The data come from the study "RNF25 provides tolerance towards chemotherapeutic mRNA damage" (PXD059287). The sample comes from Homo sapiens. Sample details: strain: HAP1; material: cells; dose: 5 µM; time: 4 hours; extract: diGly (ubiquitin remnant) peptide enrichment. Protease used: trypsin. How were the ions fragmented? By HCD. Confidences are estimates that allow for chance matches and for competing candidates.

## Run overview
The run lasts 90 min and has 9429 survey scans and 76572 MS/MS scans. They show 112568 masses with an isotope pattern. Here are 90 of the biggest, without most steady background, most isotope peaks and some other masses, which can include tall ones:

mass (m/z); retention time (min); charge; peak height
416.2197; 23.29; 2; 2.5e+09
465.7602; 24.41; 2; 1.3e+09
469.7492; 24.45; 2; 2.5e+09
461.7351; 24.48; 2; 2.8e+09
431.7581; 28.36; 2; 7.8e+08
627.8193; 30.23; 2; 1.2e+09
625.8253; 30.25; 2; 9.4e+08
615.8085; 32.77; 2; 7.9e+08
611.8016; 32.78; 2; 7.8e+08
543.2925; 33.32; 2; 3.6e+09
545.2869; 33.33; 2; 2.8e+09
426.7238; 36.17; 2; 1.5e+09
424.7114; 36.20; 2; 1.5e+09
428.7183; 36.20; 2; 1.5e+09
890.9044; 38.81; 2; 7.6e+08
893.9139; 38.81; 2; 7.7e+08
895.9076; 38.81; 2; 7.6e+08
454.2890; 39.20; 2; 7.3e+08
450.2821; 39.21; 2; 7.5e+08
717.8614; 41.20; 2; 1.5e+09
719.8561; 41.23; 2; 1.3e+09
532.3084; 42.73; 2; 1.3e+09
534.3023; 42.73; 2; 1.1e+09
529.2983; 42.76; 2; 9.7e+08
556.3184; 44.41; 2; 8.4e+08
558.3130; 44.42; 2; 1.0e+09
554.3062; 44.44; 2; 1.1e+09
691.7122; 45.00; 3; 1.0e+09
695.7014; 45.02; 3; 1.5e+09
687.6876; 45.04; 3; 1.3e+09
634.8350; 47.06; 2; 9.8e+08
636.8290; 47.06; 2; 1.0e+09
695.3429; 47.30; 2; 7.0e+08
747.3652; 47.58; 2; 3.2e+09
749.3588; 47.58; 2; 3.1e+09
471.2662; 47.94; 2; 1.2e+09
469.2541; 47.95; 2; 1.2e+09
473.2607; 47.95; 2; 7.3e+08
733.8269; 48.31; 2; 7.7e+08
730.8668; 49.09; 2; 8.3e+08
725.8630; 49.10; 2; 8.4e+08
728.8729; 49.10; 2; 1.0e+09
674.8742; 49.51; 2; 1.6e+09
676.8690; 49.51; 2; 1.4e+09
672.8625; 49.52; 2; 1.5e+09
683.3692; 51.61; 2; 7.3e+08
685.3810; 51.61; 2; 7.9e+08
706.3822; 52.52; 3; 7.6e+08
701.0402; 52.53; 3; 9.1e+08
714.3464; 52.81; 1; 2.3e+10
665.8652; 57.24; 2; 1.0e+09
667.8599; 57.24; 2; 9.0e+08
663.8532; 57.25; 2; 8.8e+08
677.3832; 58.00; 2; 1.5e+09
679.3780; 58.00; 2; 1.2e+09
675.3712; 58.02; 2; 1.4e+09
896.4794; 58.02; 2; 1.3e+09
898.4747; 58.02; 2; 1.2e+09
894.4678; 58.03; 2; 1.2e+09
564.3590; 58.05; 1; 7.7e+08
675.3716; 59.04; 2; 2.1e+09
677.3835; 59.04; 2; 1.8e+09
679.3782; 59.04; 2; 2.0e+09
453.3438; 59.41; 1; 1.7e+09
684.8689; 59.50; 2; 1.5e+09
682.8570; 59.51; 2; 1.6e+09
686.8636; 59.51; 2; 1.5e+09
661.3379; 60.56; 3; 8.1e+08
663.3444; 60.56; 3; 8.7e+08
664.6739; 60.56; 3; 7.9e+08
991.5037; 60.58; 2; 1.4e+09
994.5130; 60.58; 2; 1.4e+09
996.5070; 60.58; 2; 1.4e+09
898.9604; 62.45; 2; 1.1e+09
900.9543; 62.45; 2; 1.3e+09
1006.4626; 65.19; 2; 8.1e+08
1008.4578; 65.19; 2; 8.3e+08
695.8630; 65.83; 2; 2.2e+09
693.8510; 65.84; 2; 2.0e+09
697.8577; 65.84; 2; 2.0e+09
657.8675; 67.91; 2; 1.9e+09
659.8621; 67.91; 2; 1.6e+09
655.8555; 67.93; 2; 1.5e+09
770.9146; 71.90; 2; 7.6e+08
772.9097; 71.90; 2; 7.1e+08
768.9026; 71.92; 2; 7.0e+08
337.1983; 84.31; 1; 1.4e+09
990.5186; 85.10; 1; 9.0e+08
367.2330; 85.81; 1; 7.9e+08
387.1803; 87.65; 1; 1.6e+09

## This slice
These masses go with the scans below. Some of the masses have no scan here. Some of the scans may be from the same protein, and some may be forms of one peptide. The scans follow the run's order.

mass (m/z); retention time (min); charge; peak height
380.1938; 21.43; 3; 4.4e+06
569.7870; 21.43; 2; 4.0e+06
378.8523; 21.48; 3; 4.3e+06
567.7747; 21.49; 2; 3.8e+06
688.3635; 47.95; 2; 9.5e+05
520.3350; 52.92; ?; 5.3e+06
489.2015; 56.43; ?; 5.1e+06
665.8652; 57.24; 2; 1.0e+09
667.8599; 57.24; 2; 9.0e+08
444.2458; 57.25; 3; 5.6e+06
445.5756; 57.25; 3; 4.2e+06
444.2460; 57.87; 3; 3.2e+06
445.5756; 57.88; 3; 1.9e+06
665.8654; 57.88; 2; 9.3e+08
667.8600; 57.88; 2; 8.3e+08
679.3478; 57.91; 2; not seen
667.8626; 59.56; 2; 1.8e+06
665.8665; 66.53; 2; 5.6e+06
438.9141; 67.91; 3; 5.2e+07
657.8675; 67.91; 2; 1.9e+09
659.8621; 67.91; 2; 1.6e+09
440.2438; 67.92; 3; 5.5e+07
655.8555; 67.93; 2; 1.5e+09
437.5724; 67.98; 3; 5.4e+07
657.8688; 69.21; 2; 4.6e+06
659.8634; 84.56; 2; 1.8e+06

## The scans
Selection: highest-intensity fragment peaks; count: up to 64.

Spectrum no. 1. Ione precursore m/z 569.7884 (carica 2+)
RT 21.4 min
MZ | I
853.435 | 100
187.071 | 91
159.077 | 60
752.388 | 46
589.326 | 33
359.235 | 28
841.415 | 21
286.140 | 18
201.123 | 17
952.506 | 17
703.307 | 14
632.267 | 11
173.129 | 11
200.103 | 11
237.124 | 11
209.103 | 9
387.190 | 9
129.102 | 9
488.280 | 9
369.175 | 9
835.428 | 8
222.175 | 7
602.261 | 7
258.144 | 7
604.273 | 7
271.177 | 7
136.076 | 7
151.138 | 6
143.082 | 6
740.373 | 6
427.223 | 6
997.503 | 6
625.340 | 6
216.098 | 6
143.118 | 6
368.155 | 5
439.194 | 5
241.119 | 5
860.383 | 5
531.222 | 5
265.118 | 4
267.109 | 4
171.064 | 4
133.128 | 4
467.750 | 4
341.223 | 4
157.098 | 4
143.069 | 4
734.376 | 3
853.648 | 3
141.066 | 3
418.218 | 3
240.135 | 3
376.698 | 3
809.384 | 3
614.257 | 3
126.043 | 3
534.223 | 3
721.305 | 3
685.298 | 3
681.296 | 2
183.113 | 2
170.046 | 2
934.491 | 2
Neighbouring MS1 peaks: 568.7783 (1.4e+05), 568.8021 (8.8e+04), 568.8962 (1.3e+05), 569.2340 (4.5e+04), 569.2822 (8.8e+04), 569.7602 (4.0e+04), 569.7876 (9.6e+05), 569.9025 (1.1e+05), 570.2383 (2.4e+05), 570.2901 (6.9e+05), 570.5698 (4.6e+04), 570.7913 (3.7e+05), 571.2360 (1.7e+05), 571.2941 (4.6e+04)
Peak labels: 133.128 y1-H2O+; 136.076 Y immonium; 151.138 y1+; 159.077 a2+; 173.129 int VT-CO; 183.113 int VT-H2O; 187.071 b2+; 201.123 int VT; 209.103 int HA; 222.175 y2+; 237.124 int TY-CO; 258.144 a3+; 265.118 int TY; 267.109 int EH; 286.140 b3+; 341.223 y3-H2O+; 359.235 y3+; 368.155 int TEH; 369.175 b4-H2O+; 376.698 y6++; 387.190 b4+; 418.218 y7-H2O++; 427.223 y7++; 439.194 int TEHA; 467.750 y8-H2O++; 488.280 y4+; 531.222 int YTEH; 589.326 y5+; 734.376 y6-H2O+; 752.388 y6+; 835.428 y7-H2O+; 853.435 y7+; 934.491 y8-H2O+; 952.506 y8+
Rank 1: DAVTYTEHAK(+4) - very high, 99%
Protein: Histone H4 (H4C1, P62805)

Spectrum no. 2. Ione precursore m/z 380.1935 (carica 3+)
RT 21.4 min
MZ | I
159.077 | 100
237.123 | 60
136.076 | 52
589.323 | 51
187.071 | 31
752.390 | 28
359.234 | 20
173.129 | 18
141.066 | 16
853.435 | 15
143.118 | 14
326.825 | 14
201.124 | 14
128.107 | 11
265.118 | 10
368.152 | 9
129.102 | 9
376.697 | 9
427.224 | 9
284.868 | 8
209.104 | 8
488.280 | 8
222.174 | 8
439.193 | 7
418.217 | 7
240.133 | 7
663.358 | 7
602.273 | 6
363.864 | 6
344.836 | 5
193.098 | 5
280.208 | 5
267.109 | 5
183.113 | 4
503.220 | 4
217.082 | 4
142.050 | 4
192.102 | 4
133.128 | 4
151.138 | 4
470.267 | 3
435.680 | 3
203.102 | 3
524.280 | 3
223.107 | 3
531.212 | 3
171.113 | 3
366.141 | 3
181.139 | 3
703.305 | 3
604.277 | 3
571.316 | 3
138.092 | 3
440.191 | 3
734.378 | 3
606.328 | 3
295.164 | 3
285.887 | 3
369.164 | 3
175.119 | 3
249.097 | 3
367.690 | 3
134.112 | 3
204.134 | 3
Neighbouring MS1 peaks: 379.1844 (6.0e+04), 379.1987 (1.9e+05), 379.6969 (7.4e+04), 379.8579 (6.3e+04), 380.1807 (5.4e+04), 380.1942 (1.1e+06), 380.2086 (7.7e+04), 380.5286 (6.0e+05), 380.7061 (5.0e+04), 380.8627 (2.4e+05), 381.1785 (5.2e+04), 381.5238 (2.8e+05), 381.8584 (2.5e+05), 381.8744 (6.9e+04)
The same neutral mass as scan 1, in a different charge state and at about the same time. The peaks in common include scan 1's y2+, y3+, y4+, y5+, y6+, y6++, y7+ and y7++.
Peak labels: 133.128 y1-H2O+; 134.112 y1-NH3+; 136.076 Y immonium; 143.118 int AV-CO; 151.138 y1+; 159.077 a2+; 171.113 int AV; 173.129 int VT-CO; 183.113 int VT-H2O; 187.071 b2+; 201.124 int VT; 209.104 int HA; 222.174 y2+; 237.123 int TY-CO; 249.097 int EH-H2O; 265.118 int TY; 267.109 int EH; 295.164 y5++; 359.234 y3+; 367.690 y6-H2O++; 376.697 y6++; 418.217 y7-H2O++; 427.224 y7++; 439.193 int TEHA; 470.267 y4-H2O+; 488.280 y4+; 571.316 y5-H2O+; 589.323 y5+; 734.378 y6-H2O+; 752.390 y6+; 853.435 y7+
Rank 1: DAVTYTEHAK(+4) - very high, 99%
Protein: Histone H4 (H4C1, P62805)

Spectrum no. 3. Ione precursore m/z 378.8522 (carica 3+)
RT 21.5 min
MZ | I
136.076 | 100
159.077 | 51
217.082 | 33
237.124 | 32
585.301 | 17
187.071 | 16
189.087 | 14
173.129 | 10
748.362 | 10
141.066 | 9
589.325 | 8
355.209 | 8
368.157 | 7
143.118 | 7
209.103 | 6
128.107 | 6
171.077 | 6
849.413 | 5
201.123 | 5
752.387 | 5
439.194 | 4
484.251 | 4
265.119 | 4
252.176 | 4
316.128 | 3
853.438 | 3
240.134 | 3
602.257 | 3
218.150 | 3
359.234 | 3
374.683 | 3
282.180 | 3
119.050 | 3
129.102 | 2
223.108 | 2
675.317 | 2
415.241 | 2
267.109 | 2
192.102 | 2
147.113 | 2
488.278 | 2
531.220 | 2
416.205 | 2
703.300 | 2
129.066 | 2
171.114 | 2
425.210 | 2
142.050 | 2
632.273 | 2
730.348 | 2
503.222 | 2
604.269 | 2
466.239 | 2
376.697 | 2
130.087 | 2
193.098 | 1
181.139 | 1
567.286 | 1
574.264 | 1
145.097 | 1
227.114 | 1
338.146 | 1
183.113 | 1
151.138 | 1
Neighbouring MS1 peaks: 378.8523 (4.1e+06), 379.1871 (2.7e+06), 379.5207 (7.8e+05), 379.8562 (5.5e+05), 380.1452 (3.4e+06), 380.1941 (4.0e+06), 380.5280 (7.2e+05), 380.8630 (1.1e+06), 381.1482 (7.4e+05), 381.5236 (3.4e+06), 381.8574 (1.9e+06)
Against scan 2, this peptide measures about 4.02 Da lighter. The peaks in common include that scan's b2+. Shifted by that mass: that scan's y1+ to 147.113, y2+ to 218.150, y3+ to 355.209, y4+ to 484.251, y5+ to 585.301.
Peak labels: 129.102 y1-H2O+; 130.087 y1-NH3+; 136.076 Y immonium; 143.118 int AV-CO; 147.113 y1+; 159.077 a2+; 171.114 int AV; 187.071 b2+; 201.123 y2-NH3+; 209.103 int HA; 218.150 y2+; 237.124 int TY-CO; 265.119 int TY; 267.109 int EH; 338.146 int EHA; 355.209 y3+; 368.157 int TEH; 374.683 y6++; 416.205 y7-H2O++; 425.210 y7++; 439.194 int TEHA; 466.239 y4-H2O+; 484.251 y4+; 531.220 int YTEH; 567.286 y5-H2O+; 585.301 y5+; 730.348 y6-H2O+; 748.362 y6+; 849.413 y7+
Rank 1: DAVTYTEHAK - very high, 99%
Protein: Histone H4 (H4C1, P62805)

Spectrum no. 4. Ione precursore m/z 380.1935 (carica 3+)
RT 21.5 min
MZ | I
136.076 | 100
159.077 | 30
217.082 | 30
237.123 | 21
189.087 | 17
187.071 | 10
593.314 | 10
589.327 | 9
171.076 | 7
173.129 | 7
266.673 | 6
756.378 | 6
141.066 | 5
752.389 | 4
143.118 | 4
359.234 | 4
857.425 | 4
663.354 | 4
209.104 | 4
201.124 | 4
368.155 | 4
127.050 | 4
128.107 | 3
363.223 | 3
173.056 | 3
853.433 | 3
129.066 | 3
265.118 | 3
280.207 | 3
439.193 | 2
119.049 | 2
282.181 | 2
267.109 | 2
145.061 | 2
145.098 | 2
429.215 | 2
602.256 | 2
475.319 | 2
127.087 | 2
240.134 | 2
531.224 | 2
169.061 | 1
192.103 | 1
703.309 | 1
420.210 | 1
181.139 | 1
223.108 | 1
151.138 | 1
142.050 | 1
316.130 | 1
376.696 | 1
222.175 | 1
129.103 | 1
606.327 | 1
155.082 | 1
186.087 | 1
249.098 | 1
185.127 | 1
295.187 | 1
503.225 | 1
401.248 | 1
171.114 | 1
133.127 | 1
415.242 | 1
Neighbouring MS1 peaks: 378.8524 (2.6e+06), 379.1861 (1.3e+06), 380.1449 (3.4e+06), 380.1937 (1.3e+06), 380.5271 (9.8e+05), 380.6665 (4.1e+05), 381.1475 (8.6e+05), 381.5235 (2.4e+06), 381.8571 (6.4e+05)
Same precursor as scan 2 and at about the same time. Recurring here: that scan's b2+, y1+, y2+, y3+, y5+, y6+, y6++ and y7+.
Peak labels: 133.127 y1-H2O+; 136.076 Y immonium; 143.118 int AV-CO; 151.138 y1+; 159.077 a2+; 169.061 b2-H2O+; 171.114 int AV; 173.129 int VT-CO; 187.071 b2+; 201.124 int VT; 209.104 int HA; 222.175 y2+; 237.123 int TY-CO; 249.098 int EH-H2O; 265.118 int TY; 267.109 int EH; 359.234 y3+; 368.155 int TEH; 376.696 y6++; 439.193 int TEHA; 531.224 int YTEH; 589.327 y5+; 752.389 y6+; 853.433 y7+
Rank 1: DAVTYTEHAK(+4) - high, 85%
Protein: Histone H4 (H4C1, P62805)

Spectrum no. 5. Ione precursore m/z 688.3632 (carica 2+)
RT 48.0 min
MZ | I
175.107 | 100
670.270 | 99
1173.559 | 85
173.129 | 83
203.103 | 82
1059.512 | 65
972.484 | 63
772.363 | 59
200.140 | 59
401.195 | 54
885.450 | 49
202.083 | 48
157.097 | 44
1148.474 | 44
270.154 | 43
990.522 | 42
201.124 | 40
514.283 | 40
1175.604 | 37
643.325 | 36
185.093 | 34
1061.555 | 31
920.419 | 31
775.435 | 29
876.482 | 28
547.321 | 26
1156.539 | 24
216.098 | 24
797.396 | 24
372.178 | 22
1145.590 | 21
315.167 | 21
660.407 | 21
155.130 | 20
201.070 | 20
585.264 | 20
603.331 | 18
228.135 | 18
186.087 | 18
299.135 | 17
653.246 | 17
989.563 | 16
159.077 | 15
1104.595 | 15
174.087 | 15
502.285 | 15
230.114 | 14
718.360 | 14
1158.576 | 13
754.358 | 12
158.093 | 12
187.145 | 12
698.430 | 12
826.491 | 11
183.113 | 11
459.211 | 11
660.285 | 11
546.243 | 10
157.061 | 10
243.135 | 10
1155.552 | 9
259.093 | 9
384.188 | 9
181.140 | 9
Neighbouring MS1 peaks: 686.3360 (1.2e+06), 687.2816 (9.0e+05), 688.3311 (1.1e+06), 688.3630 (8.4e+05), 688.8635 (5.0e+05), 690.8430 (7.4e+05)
Peak labels: 158.093 y1-NH3+; 173.129 a2+; 183.113 b2-H2O+; 201.124 b2+; 315.167 b3+; 547.321 y5+; 660.407 y6+; 775.435 y7+; 876.482 y8+; 990.522 y9+; 1061.555 y10+; 1158.576 y11-NH3+; 1175.604 y11+
Rank 1: SLNANTDITSLAR - very high, 99%
Protein: Kinesin-associated protein 3 (KIFAP3, Q92845)

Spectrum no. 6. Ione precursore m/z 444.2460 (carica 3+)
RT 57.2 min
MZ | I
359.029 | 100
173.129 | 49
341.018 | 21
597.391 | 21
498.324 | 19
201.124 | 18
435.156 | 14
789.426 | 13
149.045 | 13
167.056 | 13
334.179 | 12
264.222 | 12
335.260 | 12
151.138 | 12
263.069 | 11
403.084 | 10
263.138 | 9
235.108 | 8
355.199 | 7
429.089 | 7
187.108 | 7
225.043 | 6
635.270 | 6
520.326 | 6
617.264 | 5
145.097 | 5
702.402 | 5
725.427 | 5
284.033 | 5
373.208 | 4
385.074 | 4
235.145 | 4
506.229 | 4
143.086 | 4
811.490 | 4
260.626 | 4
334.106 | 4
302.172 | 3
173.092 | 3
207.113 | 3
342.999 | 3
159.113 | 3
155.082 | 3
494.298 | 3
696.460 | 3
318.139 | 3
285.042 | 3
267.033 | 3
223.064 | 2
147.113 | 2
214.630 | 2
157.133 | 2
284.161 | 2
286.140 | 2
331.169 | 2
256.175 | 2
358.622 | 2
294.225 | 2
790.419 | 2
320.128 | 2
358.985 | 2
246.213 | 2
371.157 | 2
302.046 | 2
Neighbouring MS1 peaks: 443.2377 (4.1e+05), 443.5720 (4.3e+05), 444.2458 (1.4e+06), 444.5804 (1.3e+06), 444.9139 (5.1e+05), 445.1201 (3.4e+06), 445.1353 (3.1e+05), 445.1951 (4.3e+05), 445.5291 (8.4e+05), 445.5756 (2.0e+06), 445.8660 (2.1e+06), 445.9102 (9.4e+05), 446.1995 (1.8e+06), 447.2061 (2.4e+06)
Peak labels: 151.138 y1+; 173.129 a2+; 201.124 b2+; 246.213 y2-H2O+; 264.222 y2+; 284.161 b3-H2O+; 302.172 b3+; 320.128 int TAM(ox); 334.106 int AM(ox)D; 334.179 int VYA; 335.260 y3+; 355.199 b4-H2O+; 373.208 b4+; 435.156 int TAM(ox)D; 498.324 y4+; 597.391 y5+; 617.264 b6-H2O+; 635.270 b6+; 696.460 y6+; 811.490 y7+
Rank 1: TVTAM(ox)DVVYALK(+4) - very high, 99%
Protein: Histone H4 (H4C1, P62805)

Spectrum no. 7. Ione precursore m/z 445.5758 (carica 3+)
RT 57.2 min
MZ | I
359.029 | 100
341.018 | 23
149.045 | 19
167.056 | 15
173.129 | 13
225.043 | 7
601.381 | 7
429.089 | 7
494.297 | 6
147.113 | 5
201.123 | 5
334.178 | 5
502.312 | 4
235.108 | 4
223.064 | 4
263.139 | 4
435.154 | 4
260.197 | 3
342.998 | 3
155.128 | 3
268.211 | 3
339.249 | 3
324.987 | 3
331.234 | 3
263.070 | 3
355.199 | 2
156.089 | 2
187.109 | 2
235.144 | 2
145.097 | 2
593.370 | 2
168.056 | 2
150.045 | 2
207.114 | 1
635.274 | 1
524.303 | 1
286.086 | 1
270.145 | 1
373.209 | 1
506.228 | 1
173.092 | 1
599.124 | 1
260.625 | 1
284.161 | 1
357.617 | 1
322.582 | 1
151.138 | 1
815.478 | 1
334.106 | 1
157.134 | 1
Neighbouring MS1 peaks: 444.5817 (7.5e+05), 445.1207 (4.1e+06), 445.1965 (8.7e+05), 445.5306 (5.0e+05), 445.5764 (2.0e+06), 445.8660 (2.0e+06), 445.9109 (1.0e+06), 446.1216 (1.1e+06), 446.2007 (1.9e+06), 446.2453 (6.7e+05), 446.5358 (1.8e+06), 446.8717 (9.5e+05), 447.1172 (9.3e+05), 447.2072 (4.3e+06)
Compared with scan 6, the neutral mass is about 3.99 Da heavier. The peaks in common include that scan's b2+, b4+ and b6+. Shifted by that mass: scan 6's y1+ to 155.128, y2+ to 268.211, y3+ to 339.249, y4+ to 502.312, y5+ to 601.381.
Peak labels: 155.128 y1+; 173.129 a2+; 201.123 b2+; 268.211 y2+; 284.161 b3-H2O+; 339.249 y3+; 355.199 b4-H2O+; 373.209 b4+; 502.312 y4+; 601.381 y5+; 635.274 b6+; 815.478 y7+
Rank 1: TVTAM(ox)DVVYALK(+8) - very high, 99%
Protein: Histone H4 (H4C1, P62805)

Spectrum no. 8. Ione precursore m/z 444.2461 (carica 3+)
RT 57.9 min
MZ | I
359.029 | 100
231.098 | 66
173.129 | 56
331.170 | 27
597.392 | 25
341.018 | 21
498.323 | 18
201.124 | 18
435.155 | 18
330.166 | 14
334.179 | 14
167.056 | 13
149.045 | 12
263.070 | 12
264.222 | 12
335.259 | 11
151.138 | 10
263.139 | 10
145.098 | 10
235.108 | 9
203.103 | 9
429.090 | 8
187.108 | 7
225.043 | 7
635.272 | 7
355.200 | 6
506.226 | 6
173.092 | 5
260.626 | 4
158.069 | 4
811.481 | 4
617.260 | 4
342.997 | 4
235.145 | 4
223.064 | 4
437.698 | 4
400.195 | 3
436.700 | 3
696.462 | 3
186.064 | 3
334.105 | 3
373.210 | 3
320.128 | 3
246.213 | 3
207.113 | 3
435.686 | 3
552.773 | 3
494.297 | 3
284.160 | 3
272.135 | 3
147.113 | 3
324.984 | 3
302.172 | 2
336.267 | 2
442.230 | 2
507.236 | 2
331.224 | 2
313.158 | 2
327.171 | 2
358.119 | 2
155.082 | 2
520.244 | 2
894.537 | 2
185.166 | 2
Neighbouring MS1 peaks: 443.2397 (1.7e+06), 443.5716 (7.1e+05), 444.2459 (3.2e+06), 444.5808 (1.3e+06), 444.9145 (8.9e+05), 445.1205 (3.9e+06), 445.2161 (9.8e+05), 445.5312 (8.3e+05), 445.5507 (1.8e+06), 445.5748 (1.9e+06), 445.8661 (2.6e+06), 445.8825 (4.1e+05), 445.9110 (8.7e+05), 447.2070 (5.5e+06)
The same precursor as scan 6. Recurring here: that scan's b6+, y1+, y2+, y3+, y4+, y5+, y6+ and y7+.
Peak labels: 151.138 y1+; 173.129 a2+; 201.124 b2+; 246.213 y2-H2O+; 264.222 y2+; 284.160 b3-H2O+; 302.172 b3+; 320.128 int TAM(ox); 334.105 int AM(ox)D; 334.179 int VYA; 335.259 y3+; 355.200 b4-H2O+; 373.210 b4+; 435.155 int TAM(ox)D; 498.323 y4+; 520.244 b5+; 597.392 y5+; 617.260 b6-H2O+; 635.272 b6+; 696.462 y6+; 811.481 y7+
Rank 1: TVTAM(ox)DVVYALK(+4) - very high, 99%
Protein: Histone H4 (H4C1, P62805)

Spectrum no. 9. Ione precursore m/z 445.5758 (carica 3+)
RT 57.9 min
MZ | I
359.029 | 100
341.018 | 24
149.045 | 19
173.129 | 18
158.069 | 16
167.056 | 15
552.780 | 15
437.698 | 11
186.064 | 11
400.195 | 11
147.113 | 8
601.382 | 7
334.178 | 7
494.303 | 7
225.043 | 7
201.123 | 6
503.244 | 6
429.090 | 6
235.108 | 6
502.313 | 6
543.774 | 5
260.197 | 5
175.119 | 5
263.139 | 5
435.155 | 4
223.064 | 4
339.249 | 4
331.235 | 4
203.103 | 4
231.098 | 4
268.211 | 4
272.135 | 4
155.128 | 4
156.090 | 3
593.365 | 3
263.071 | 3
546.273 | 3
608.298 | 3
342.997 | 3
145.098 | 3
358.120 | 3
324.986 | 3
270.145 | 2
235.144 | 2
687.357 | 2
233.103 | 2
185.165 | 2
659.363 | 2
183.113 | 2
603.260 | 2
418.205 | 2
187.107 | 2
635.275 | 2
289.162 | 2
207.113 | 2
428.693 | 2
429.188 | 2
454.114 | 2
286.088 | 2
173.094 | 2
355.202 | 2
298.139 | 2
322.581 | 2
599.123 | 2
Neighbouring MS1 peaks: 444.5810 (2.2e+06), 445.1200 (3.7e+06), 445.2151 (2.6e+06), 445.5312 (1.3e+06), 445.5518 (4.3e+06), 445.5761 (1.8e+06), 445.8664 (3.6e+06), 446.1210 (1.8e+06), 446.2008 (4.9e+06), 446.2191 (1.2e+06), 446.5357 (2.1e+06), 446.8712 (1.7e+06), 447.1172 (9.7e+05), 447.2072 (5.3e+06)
Same precursor as scan 7. Recurring here: that scan's b2+, b6+, y1+, y2+, y3+, y4+ and y5+.
Peak labels: 155.128 y1+; 173.129 a2+; 183.113 b2-H2O+; 201.123 b2+; 268.211 y2+; 339.249 y3+; 355.202 b4-H2O+; 502.313 y4+; 601.382 y5+; 635.275 b6+
Rank 1: TVTAM(ox)DVVYALK(+8) - high, 90%
Protein: Histone H4 (H4C1, P62805)

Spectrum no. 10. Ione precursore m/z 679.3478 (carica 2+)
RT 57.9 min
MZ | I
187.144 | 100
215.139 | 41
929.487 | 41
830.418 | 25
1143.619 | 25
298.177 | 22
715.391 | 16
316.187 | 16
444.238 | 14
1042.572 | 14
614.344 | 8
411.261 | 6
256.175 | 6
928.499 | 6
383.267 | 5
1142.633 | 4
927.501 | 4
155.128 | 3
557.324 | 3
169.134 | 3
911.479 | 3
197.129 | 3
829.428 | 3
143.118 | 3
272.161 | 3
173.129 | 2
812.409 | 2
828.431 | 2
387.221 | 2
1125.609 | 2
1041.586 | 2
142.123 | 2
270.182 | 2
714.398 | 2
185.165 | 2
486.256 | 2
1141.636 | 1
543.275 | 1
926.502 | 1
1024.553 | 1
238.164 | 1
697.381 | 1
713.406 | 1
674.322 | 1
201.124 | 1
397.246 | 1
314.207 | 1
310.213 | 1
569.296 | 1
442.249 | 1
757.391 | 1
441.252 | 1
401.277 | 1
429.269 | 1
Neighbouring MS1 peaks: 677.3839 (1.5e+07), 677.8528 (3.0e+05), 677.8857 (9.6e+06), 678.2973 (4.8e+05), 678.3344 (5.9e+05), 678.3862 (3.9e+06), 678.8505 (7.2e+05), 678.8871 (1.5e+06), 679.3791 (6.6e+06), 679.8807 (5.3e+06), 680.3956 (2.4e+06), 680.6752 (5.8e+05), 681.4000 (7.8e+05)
Peak labels: 569.296 b6-H2O+; 828.431 y7+; 1141.636 y10+
Rank 1: ESLLSGIPEEQR - low, 60%; else GSNKGFEATYRK - very low, 10%
The fragments do not clearly separate these candidates.
Protein: Titin (TTN, Q8WZ42), if the peptide is right

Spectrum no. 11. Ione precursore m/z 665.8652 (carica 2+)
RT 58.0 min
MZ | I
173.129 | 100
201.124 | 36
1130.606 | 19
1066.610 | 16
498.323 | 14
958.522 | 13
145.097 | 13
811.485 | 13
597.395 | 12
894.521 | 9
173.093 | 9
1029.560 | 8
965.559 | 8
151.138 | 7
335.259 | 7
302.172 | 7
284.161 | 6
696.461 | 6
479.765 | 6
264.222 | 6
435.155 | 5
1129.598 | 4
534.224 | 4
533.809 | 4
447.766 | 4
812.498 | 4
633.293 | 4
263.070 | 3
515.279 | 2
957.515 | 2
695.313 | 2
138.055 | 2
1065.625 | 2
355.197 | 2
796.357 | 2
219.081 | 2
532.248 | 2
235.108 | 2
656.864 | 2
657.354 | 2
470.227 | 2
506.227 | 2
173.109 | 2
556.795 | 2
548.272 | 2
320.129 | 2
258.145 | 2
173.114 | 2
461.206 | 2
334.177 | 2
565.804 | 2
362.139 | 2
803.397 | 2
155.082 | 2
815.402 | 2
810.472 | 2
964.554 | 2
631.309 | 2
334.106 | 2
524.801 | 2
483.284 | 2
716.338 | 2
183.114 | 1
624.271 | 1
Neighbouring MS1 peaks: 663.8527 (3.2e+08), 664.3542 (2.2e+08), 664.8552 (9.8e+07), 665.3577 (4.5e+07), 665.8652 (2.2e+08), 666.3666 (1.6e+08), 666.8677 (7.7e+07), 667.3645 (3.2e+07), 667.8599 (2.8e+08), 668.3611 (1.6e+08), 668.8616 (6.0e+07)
Same neutral mass as scan 6, in a different charge state. Shared peaks include scan 6's b3+, y1+, y2+, y3+, y4+, y5+, y6+ and y7+.
Peak labels: 145.097 int TA-CO; 151.138 y1+; 155.082 int TA-H2O; 173.093 int TA; 173.129 a2+; 183.114 b2-H2O+; 201.124 b2+; 219.081 int AM(ox); 235.108 int YA; 263.070 int M(ox)D; 264.222 y2+; 284.161 b3-H2O+; 302.172 b3+; 320.129 int TAM(ox); 334.106 int AM(ox)D; 334.177 int VYA; 335.259 y3+; 355.197 b4-H2O+; 362.139 int M(ox)DV; 435.155 int TAM(ox)D; 447.766 y8-CH4SO++; 461.206 int M(ox)DVV; 479.765 y8++; 483.284 y9-CH4SO++; 498.323 y4+; 515.279 y9++; 533.809 y10-CH4SO++; 565.804 y10++; 597.395 y5+; 656.864 parent-H2O++; 657.354 parent-NH3++; 696.461 y6+; 811.485 y7+; 815.402 b8-H2O+; 894.521 y8-CH4SO+; 958.522 y8+; 965.559 y9-CH4SO+; 1029.560 y9+; 1066.610 y10-CH4SO+; 1130.606 y10+
Rank 1: TVTAM(ox)DVVYALK(+4) - very high, 99%
Protein: Histone H4 (H4C1, P62805)

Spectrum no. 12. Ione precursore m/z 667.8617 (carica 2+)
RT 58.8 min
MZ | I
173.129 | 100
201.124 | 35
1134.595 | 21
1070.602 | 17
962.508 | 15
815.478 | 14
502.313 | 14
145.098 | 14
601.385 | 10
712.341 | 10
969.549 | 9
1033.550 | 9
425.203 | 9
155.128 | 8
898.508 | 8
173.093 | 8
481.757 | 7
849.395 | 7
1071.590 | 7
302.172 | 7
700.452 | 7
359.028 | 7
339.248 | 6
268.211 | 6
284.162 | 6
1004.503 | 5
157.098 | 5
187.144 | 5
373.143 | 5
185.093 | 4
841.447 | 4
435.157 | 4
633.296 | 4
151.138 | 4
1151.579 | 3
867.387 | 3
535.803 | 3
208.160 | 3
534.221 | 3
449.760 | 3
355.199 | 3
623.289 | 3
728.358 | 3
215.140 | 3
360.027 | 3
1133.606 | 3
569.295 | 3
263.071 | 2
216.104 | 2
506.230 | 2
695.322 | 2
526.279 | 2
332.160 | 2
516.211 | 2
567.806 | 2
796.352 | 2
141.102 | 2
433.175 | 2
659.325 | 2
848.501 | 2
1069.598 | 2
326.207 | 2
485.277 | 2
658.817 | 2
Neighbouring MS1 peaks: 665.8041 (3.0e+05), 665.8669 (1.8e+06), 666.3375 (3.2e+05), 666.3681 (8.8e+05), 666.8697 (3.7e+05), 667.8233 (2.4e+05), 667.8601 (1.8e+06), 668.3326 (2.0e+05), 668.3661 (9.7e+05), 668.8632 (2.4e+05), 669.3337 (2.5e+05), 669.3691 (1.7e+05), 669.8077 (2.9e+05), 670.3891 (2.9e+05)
The same neutral mass as scan 7, in a different charge state, but 2 min later. Shared peaks include that scan's b2+, y1+, y2+, y3+, y4+, y5+ and y7+.
Peak labels: 145.098 int TA-CO; 155.128 y1+; 173.093 int TA; 173.129 a2+; 201.124 b2+; 263.071 int M(ox)D; 268.211 y2+; 284.162 b3-H2O+; 302.172 b3+; 339.248 y3+; 355.199 b4-H2O+; 433.175 int AM(ox)DV; 435.157 int TAM(ox)D; 449.760 y8-CH4SO++; 481.757 y8++; 485.277 y4-NH3+; 502.313 y4+; 535.803 y10-CH4SO++; 567.806 y10++; 601.385 y5+; 700.452 y6+; 815.478 y7+; 898.508 y8-CH4SO+; 962.508 y8+; 969.549 y9-CH4SO+; 1033.550 y9+; 1070.602 y10-CH4SO+; 1134.595 y10+
Rank 1: TVTAM(ox)DVVYALK(+8) - very high, 99%
Protein: Histone H4 (H4C1, P62805)

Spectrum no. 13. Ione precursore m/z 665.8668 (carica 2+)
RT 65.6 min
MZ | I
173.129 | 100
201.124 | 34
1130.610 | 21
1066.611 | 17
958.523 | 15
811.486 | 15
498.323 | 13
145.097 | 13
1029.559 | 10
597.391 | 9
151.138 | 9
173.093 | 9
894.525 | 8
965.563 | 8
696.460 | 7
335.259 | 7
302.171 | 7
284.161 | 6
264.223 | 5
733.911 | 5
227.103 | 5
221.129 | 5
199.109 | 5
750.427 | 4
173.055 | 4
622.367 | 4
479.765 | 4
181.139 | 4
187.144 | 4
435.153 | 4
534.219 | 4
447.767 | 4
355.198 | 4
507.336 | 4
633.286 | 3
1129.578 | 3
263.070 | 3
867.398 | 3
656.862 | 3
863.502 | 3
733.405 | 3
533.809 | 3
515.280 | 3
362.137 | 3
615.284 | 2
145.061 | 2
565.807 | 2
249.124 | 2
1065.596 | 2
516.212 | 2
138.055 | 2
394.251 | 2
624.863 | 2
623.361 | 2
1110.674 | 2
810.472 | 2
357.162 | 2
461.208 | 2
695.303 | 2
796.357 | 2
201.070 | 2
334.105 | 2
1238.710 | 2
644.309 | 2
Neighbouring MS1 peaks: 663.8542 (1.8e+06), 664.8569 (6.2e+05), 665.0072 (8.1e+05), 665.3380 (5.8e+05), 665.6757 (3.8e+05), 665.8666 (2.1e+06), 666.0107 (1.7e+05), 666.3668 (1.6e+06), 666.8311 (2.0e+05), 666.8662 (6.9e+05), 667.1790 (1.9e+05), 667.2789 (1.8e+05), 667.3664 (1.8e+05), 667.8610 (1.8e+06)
The same neutral mass as scan 8, at another charge, but 8 min later. Shared peaks include scan 8's b3+, y1+, y2+, y3+, y4+, y5+, y6+ and y7+.
Peak labels: 145.097 int TA-CO; 151.138 y1+; 173.093 int TA; 173.129 a2+; 201.124 b2+; 263.070 int M(ox)D; 264.223 y2+; 284.161 b3-H2O+; 302.171 b3+; 334.105 int AM(ox)D; 335.259 y3+; 355.198 b4-H2O+; 362.137 int M(ox)DV; 435.153 int TAM(ox)D; 447.767 y8-CH4SO++; 461.208 int M(ox)DVV; 479.765 y8++; 498.323 y4+; 515.280 y9++; 533.809 y10-CH4SO++; 565.807 y10++; 597.391 y5+; 656.862 parent-H2O++; 696.460 y6+; 811.486 y7+; 894.525 y8-CH4SO+; 958.523 y8+; 965.563 y9-CH4SO+; 1029.559 y9+; 1066.611 y10-CH4SO+; 1130.610 y10+
Rank 1: TVTAM(ox)DVVYALK(+4) - very high, 99%
Protein: Histone H4 (H4C1, P62805)

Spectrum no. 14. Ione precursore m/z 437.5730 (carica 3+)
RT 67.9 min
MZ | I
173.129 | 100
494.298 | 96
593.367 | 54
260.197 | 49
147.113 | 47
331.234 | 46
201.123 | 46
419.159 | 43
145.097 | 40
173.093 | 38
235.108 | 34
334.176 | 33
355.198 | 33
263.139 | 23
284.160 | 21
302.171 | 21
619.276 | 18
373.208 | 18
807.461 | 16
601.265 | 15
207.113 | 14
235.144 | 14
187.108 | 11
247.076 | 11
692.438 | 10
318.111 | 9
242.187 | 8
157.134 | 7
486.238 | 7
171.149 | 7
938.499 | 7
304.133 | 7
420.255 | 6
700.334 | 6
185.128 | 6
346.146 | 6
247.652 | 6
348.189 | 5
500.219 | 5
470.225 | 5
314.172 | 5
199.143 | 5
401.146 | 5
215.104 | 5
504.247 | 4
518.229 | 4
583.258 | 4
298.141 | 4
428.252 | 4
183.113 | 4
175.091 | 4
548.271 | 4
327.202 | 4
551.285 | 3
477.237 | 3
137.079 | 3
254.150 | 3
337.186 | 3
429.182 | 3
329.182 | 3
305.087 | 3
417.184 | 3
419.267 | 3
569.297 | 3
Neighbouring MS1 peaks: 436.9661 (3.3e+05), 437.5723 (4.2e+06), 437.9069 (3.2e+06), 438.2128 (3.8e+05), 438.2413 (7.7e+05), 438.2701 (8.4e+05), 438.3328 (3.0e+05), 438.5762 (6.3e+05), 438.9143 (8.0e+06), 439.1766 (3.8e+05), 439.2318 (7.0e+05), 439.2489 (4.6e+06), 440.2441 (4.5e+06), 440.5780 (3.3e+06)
Relative to scan 11, this peptide measures about 20.02 Da lighter. The peaks in common include that scan's b2+ and b3+. Moved by the same mass: that scan's y8+ to 938.499.
Peak labels: 145.097 int TA-CO; 147.113 y1+; 157.134 int AL-CO; 171.149 int VV-CO; 173.093 int TA; 173.129 a2+; 183.113 b2-H2O+; 185.128 int AL; 187.108 int DV-CO; 199.143 int VV; 201.123 b2+; 207.113 int YA-CO; 215.104 int DV; 235.108 int YA; 235.144 int VY-CO; 242.187 y2-H2O+; 247.076 int MD; 247.652 y4++; 260.197 y2+; 263.139 int VY; 284.160 b3-H2O+; 302.171 b3+; 304.133 int TAM; 314.172 int DVV; 318.111 int AMD; 331.234 y3+; 334.176 int VYA; 337.186 y9+++; 346.146 int MDV; 348.189 int YAL; 355.198 b4-H2O+; 373.208 b4+; 417.184 int AMDV; 419.159 int TAMD; 477.237 int DVVY; 486.238 b5-H2O+; 494.298 y4+; 504.247 b5+; 593.367 y5+; 601.265 b6-H2O+; 619.276 b6+; 692.438 y6+; 700.334 b7-H2O+; 807.461 y7+; 938.499 y8+
Rank 1: TVTAMDVVYALK - very high, 99%
Protein: Histone H4 (H4C1, P62805)

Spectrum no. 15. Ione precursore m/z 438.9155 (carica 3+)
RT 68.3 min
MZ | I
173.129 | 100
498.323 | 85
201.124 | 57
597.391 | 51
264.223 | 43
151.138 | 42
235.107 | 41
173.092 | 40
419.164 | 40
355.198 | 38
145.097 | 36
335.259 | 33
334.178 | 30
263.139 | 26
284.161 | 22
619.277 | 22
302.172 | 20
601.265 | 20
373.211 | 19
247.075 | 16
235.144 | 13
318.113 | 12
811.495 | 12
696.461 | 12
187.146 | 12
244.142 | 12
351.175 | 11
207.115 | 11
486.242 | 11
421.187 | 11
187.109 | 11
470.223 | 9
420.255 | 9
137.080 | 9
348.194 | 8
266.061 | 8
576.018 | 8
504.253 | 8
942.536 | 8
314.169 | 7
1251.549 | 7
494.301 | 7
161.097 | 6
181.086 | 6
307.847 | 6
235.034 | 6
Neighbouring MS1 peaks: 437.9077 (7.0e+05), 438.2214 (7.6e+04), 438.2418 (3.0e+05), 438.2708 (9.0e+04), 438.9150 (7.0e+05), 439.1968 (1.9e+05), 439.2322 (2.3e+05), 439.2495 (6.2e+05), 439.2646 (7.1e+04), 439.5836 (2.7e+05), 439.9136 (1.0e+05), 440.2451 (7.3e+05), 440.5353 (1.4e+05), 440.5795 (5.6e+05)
Compared with scan 14, the neutral mass is about 4.03 Da heavier. Recurring here: that scan's b2+, b3+, b4+, b5+ and b6+. Moved by the same mass: that scan's y1+ to 151.138, y2+ to 264.223, y3+ to 335.259, y4+ to 498.323, y5+ to 597.391.
Peak labels: 145.097 int TA-CO; 151.138 y1+; 173.092 int TA; 173.129 a2+; 201.124 b2+; 207.115 int YA-CO; 235.107 int YA; 235.144 int VY-CO; 247.075 int MD; 263.139 int VY; 264.223 y2+; 284.161 b3-H2O+; 302.172 b3+; 314.169 int DVV; 318.113 int AMD; 334.178 int VYA; 335.259 y3+; 348.194 int YAL; 355.198 b4-H2O+; 373.211 b4+; 419.164 int TAMD; 486.242 b5-H2O+; 498.323 y4+; 504.253 b5+; 597.391 y5+; 601.265 b6-H2O+; 619.277 b6+; 696.461 y6+; 811.495 y7+; 942.536 y8+
Rank 1: TVTAMDVVYALK(+4) - very high, 99%
Protein: Histone H4 (H4C1, P62805)

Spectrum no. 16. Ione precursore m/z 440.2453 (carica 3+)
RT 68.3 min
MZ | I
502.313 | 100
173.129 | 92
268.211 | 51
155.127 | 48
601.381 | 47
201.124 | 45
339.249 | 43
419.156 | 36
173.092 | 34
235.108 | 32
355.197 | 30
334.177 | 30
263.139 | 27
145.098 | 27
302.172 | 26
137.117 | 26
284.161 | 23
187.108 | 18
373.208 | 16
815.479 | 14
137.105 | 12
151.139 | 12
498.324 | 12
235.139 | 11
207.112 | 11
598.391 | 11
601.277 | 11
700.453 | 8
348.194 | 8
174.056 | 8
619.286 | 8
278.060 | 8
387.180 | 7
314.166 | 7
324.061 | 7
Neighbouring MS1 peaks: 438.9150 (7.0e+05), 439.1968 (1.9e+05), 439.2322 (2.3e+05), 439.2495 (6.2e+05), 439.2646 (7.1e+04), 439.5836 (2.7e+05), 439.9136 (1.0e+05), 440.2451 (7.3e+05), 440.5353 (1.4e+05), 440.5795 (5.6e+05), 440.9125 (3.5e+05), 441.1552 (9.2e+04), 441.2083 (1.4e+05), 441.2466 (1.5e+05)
Compared with scan 14, the neutral mass is about 8.02 Da heavier. The peaks in common include that scan's b2+, b3+ and b4+. Shifted by that mass: scan 14's y1+ to 155.127, y2+ to 268.211, y3+ to 339.249, y4+ to 502.313, y5+ to 601.381.
Peak labels: 137.117 y1-H2O+; 145.098 int TA-CO; 155.127 y1+; 173.092 int TA; 173.129 a2+; 201.124 b2+; 207.112 int YA-CO; 235.108 int YA; 263.139 int VY; 268.211 y2+; 284.161 b3-H2O+; 302.172 b3+; 334.177 int VYA; 339.249 y3+; 348.194 int YAL; 355.197 b4-H2O+; 373.208 b4+; 502.313 y4+; 601.381 y5+; 700.453 y6+; 815.479 y7+
Rank 1: TVTAMDVVYALK(+8) - very high, 99%
Protein: Histone H4 (H4C1, P62805)

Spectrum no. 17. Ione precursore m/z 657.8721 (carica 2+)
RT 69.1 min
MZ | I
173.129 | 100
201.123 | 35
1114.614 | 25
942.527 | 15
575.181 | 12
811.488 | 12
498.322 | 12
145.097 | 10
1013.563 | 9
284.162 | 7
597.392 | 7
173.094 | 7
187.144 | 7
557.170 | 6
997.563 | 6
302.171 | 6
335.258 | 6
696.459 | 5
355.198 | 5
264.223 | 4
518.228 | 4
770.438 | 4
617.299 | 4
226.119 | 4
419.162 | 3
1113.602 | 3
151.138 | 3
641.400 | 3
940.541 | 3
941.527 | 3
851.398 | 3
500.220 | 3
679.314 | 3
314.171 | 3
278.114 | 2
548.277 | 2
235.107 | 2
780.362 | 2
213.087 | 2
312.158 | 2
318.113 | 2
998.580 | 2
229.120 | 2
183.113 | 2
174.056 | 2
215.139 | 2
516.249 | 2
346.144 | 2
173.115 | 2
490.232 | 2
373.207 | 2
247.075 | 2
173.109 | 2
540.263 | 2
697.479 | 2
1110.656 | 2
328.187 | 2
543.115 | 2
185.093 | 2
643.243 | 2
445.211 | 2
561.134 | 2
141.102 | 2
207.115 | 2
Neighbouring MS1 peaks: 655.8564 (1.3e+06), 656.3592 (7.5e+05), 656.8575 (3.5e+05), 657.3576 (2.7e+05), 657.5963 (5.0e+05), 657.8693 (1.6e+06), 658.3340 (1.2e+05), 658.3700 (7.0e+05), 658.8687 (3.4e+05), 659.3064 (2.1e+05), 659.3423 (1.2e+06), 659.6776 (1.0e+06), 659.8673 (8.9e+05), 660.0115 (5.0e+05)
Same neutral mass as scan 15, at another charge. Recurring here: scan 15's y1+, y2+, y3+, y4+, y5+, y6+, y7+ and y8+.
Peak labels: 151.138 y1+; 173.129 a2+; 183.113 b2-H2O+; 201.123 b2+; 207.115 int YA-CO; 235.107 int YA; 247.075 int MD; 264.223 y2+; 284.162 b3-H2O+; 302.171 b3+; 314.171 int DVV; 318.113 int AMD; 335.258 y3+; 346.144 int MDV; 355.198 b4-H2O+; 373.207 b4+; 419.162 int TAMD; 445.211 int MDVV; 498.322 y4+; 597.392 y5+; 696.459 y6+; 811.488 y7+; 942.527 y8+; 1013.563 y9+; 1114.614 y10+
Rank 1: TVTAMDVVYALK(+4) - very high, 99%
Protein: Histone H4 (H4C1, P62805)

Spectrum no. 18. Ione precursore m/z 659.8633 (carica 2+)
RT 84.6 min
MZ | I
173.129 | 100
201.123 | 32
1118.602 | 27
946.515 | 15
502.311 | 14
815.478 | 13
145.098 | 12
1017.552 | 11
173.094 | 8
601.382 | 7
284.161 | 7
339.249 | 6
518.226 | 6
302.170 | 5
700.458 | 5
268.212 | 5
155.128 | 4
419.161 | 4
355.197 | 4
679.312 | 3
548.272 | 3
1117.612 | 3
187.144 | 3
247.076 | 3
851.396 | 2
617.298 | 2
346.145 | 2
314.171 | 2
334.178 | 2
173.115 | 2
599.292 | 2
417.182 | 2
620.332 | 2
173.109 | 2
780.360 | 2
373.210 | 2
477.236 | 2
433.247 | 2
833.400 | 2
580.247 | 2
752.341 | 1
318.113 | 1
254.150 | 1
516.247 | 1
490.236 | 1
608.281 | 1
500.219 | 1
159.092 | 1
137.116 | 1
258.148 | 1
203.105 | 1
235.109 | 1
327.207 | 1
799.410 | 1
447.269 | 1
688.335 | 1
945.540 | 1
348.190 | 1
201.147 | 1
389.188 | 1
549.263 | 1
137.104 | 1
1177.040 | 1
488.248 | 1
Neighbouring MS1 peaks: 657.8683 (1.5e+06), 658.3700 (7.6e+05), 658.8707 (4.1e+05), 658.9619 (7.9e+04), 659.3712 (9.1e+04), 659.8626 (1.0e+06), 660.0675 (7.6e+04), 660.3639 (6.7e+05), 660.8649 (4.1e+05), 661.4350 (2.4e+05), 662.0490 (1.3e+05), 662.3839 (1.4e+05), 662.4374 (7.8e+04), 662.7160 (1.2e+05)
Same neutral mass as scan 16, in a different charge state, but 16 min later. Shared peaks include scan 16's b4+, y1+, y2+, y3+, y4+, y5+, y6+ and y7+.
Peak labels: 137.116 y1-H2O+; 145.098 int TA-CO; 155.128 y1+; 173.094 int TA; 173.129 a2+; 201.123 b2+; 235.109 int YA; 247.076 int MD; 268.212 y2+; 284.161 b3-H2O+; 302.170 b3+; 314.171 int DVV; 318.113 int AMD; 334.178 int VYA; 339.249 y3+; 346.145 int MDV; 348.190 int YAL; 355.197 b4-H2O+; 373.210 b4+; 417.182 int AMDV; 419.161 int TAMD; 433.247 int VVYA; 477.236 int DVVY; 502.311 y4+; 601.382 y5+; 700.458 y6+; 799.410 b8-H2O+; 815.478 y7+; 946.515 y8+; 1017.552 y9+; 1118.602 y10+
Rank 1: TVTAMDVVYALK(+8) - very high, 99%
Protein: Histone H4 (H4C1, P62805)

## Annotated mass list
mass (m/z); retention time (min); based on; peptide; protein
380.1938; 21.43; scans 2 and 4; DAVTYTEHAK(+4); H4C1
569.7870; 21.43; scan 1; DAVTYTEHAK(+4); H4C1
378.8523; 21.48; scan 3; DAVTYTEHAK; H4C1
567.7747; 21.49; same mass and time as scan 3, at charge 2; DAVTYTEHAK; H4C1
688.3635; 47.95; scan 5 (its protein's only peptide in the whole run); SLNANTDITSLAR; KIFAP3 (rests on one peptide)
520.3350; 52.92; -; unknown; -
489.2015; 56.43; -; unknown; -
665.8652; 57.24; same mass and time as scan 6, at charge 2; TVTAM(ox)DVVYALK(+4); H4C1
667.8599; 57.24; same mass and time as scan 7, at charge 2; TVTAM(ox)DVVYALK(+8); H4C1
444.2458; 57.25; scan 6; TVTAM(ox)DVVYALK(+4); H4C1
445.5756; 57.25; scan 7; TVTAM(ox)DVVYALK(+8); H4C1
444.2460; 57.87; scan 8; TVTAM(ox)DVVYALK(+4); H4C1
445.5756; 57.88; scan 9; TVTAM(ox)DVVYALK(+8); H4C1
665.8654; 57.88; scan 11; TVTAM(ox)DVVYALK(+4); H4C1
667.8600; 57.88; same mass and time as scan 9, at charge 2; TVTAM(ox)DVVYALK(+8); H4C1
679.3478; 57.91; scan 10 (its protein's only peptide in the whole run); ESLLSGIPEEQR (uncertain); TTN, if the peptide is right (rests on one peptide)
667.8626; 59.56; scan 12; TVTAM(ox)DVVYALK(+8); H4C1
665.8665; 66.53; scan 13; TVTAM(ox)DVVYALK(+4); H4C1
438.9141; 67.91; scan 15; TVTAMDVVYALK(+4); H4C1
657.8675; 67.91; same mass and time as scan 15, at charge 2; TVTAMDVVYALK(+4); H4C1
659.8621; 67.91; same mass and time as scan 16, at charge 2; TVTAMDVVYALK(+8); H4C1
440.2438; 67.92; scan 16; TVTAMDVVYALK(+8); H4C1
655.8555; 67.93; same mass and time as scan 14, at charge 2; TVTAMDVVYALK; H4C1
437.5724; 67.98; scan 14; TVTAMDVVYALK; H4C1
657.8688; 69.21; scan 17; TVTAMDVVYALK(+4); H4C1
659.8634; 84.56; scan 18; TVTAMDVVYALK(+8); H4C1

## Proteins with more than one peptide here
- Scans 1, 2, 3, 4, 6, 7, 8, 9, 11, 12, 13, 14, 15, 16, 17 and 18: 2 peptides of Histone H4 (H4C1, P62805). These scans cover residues 69-78 and 81-92 of its 103 residues.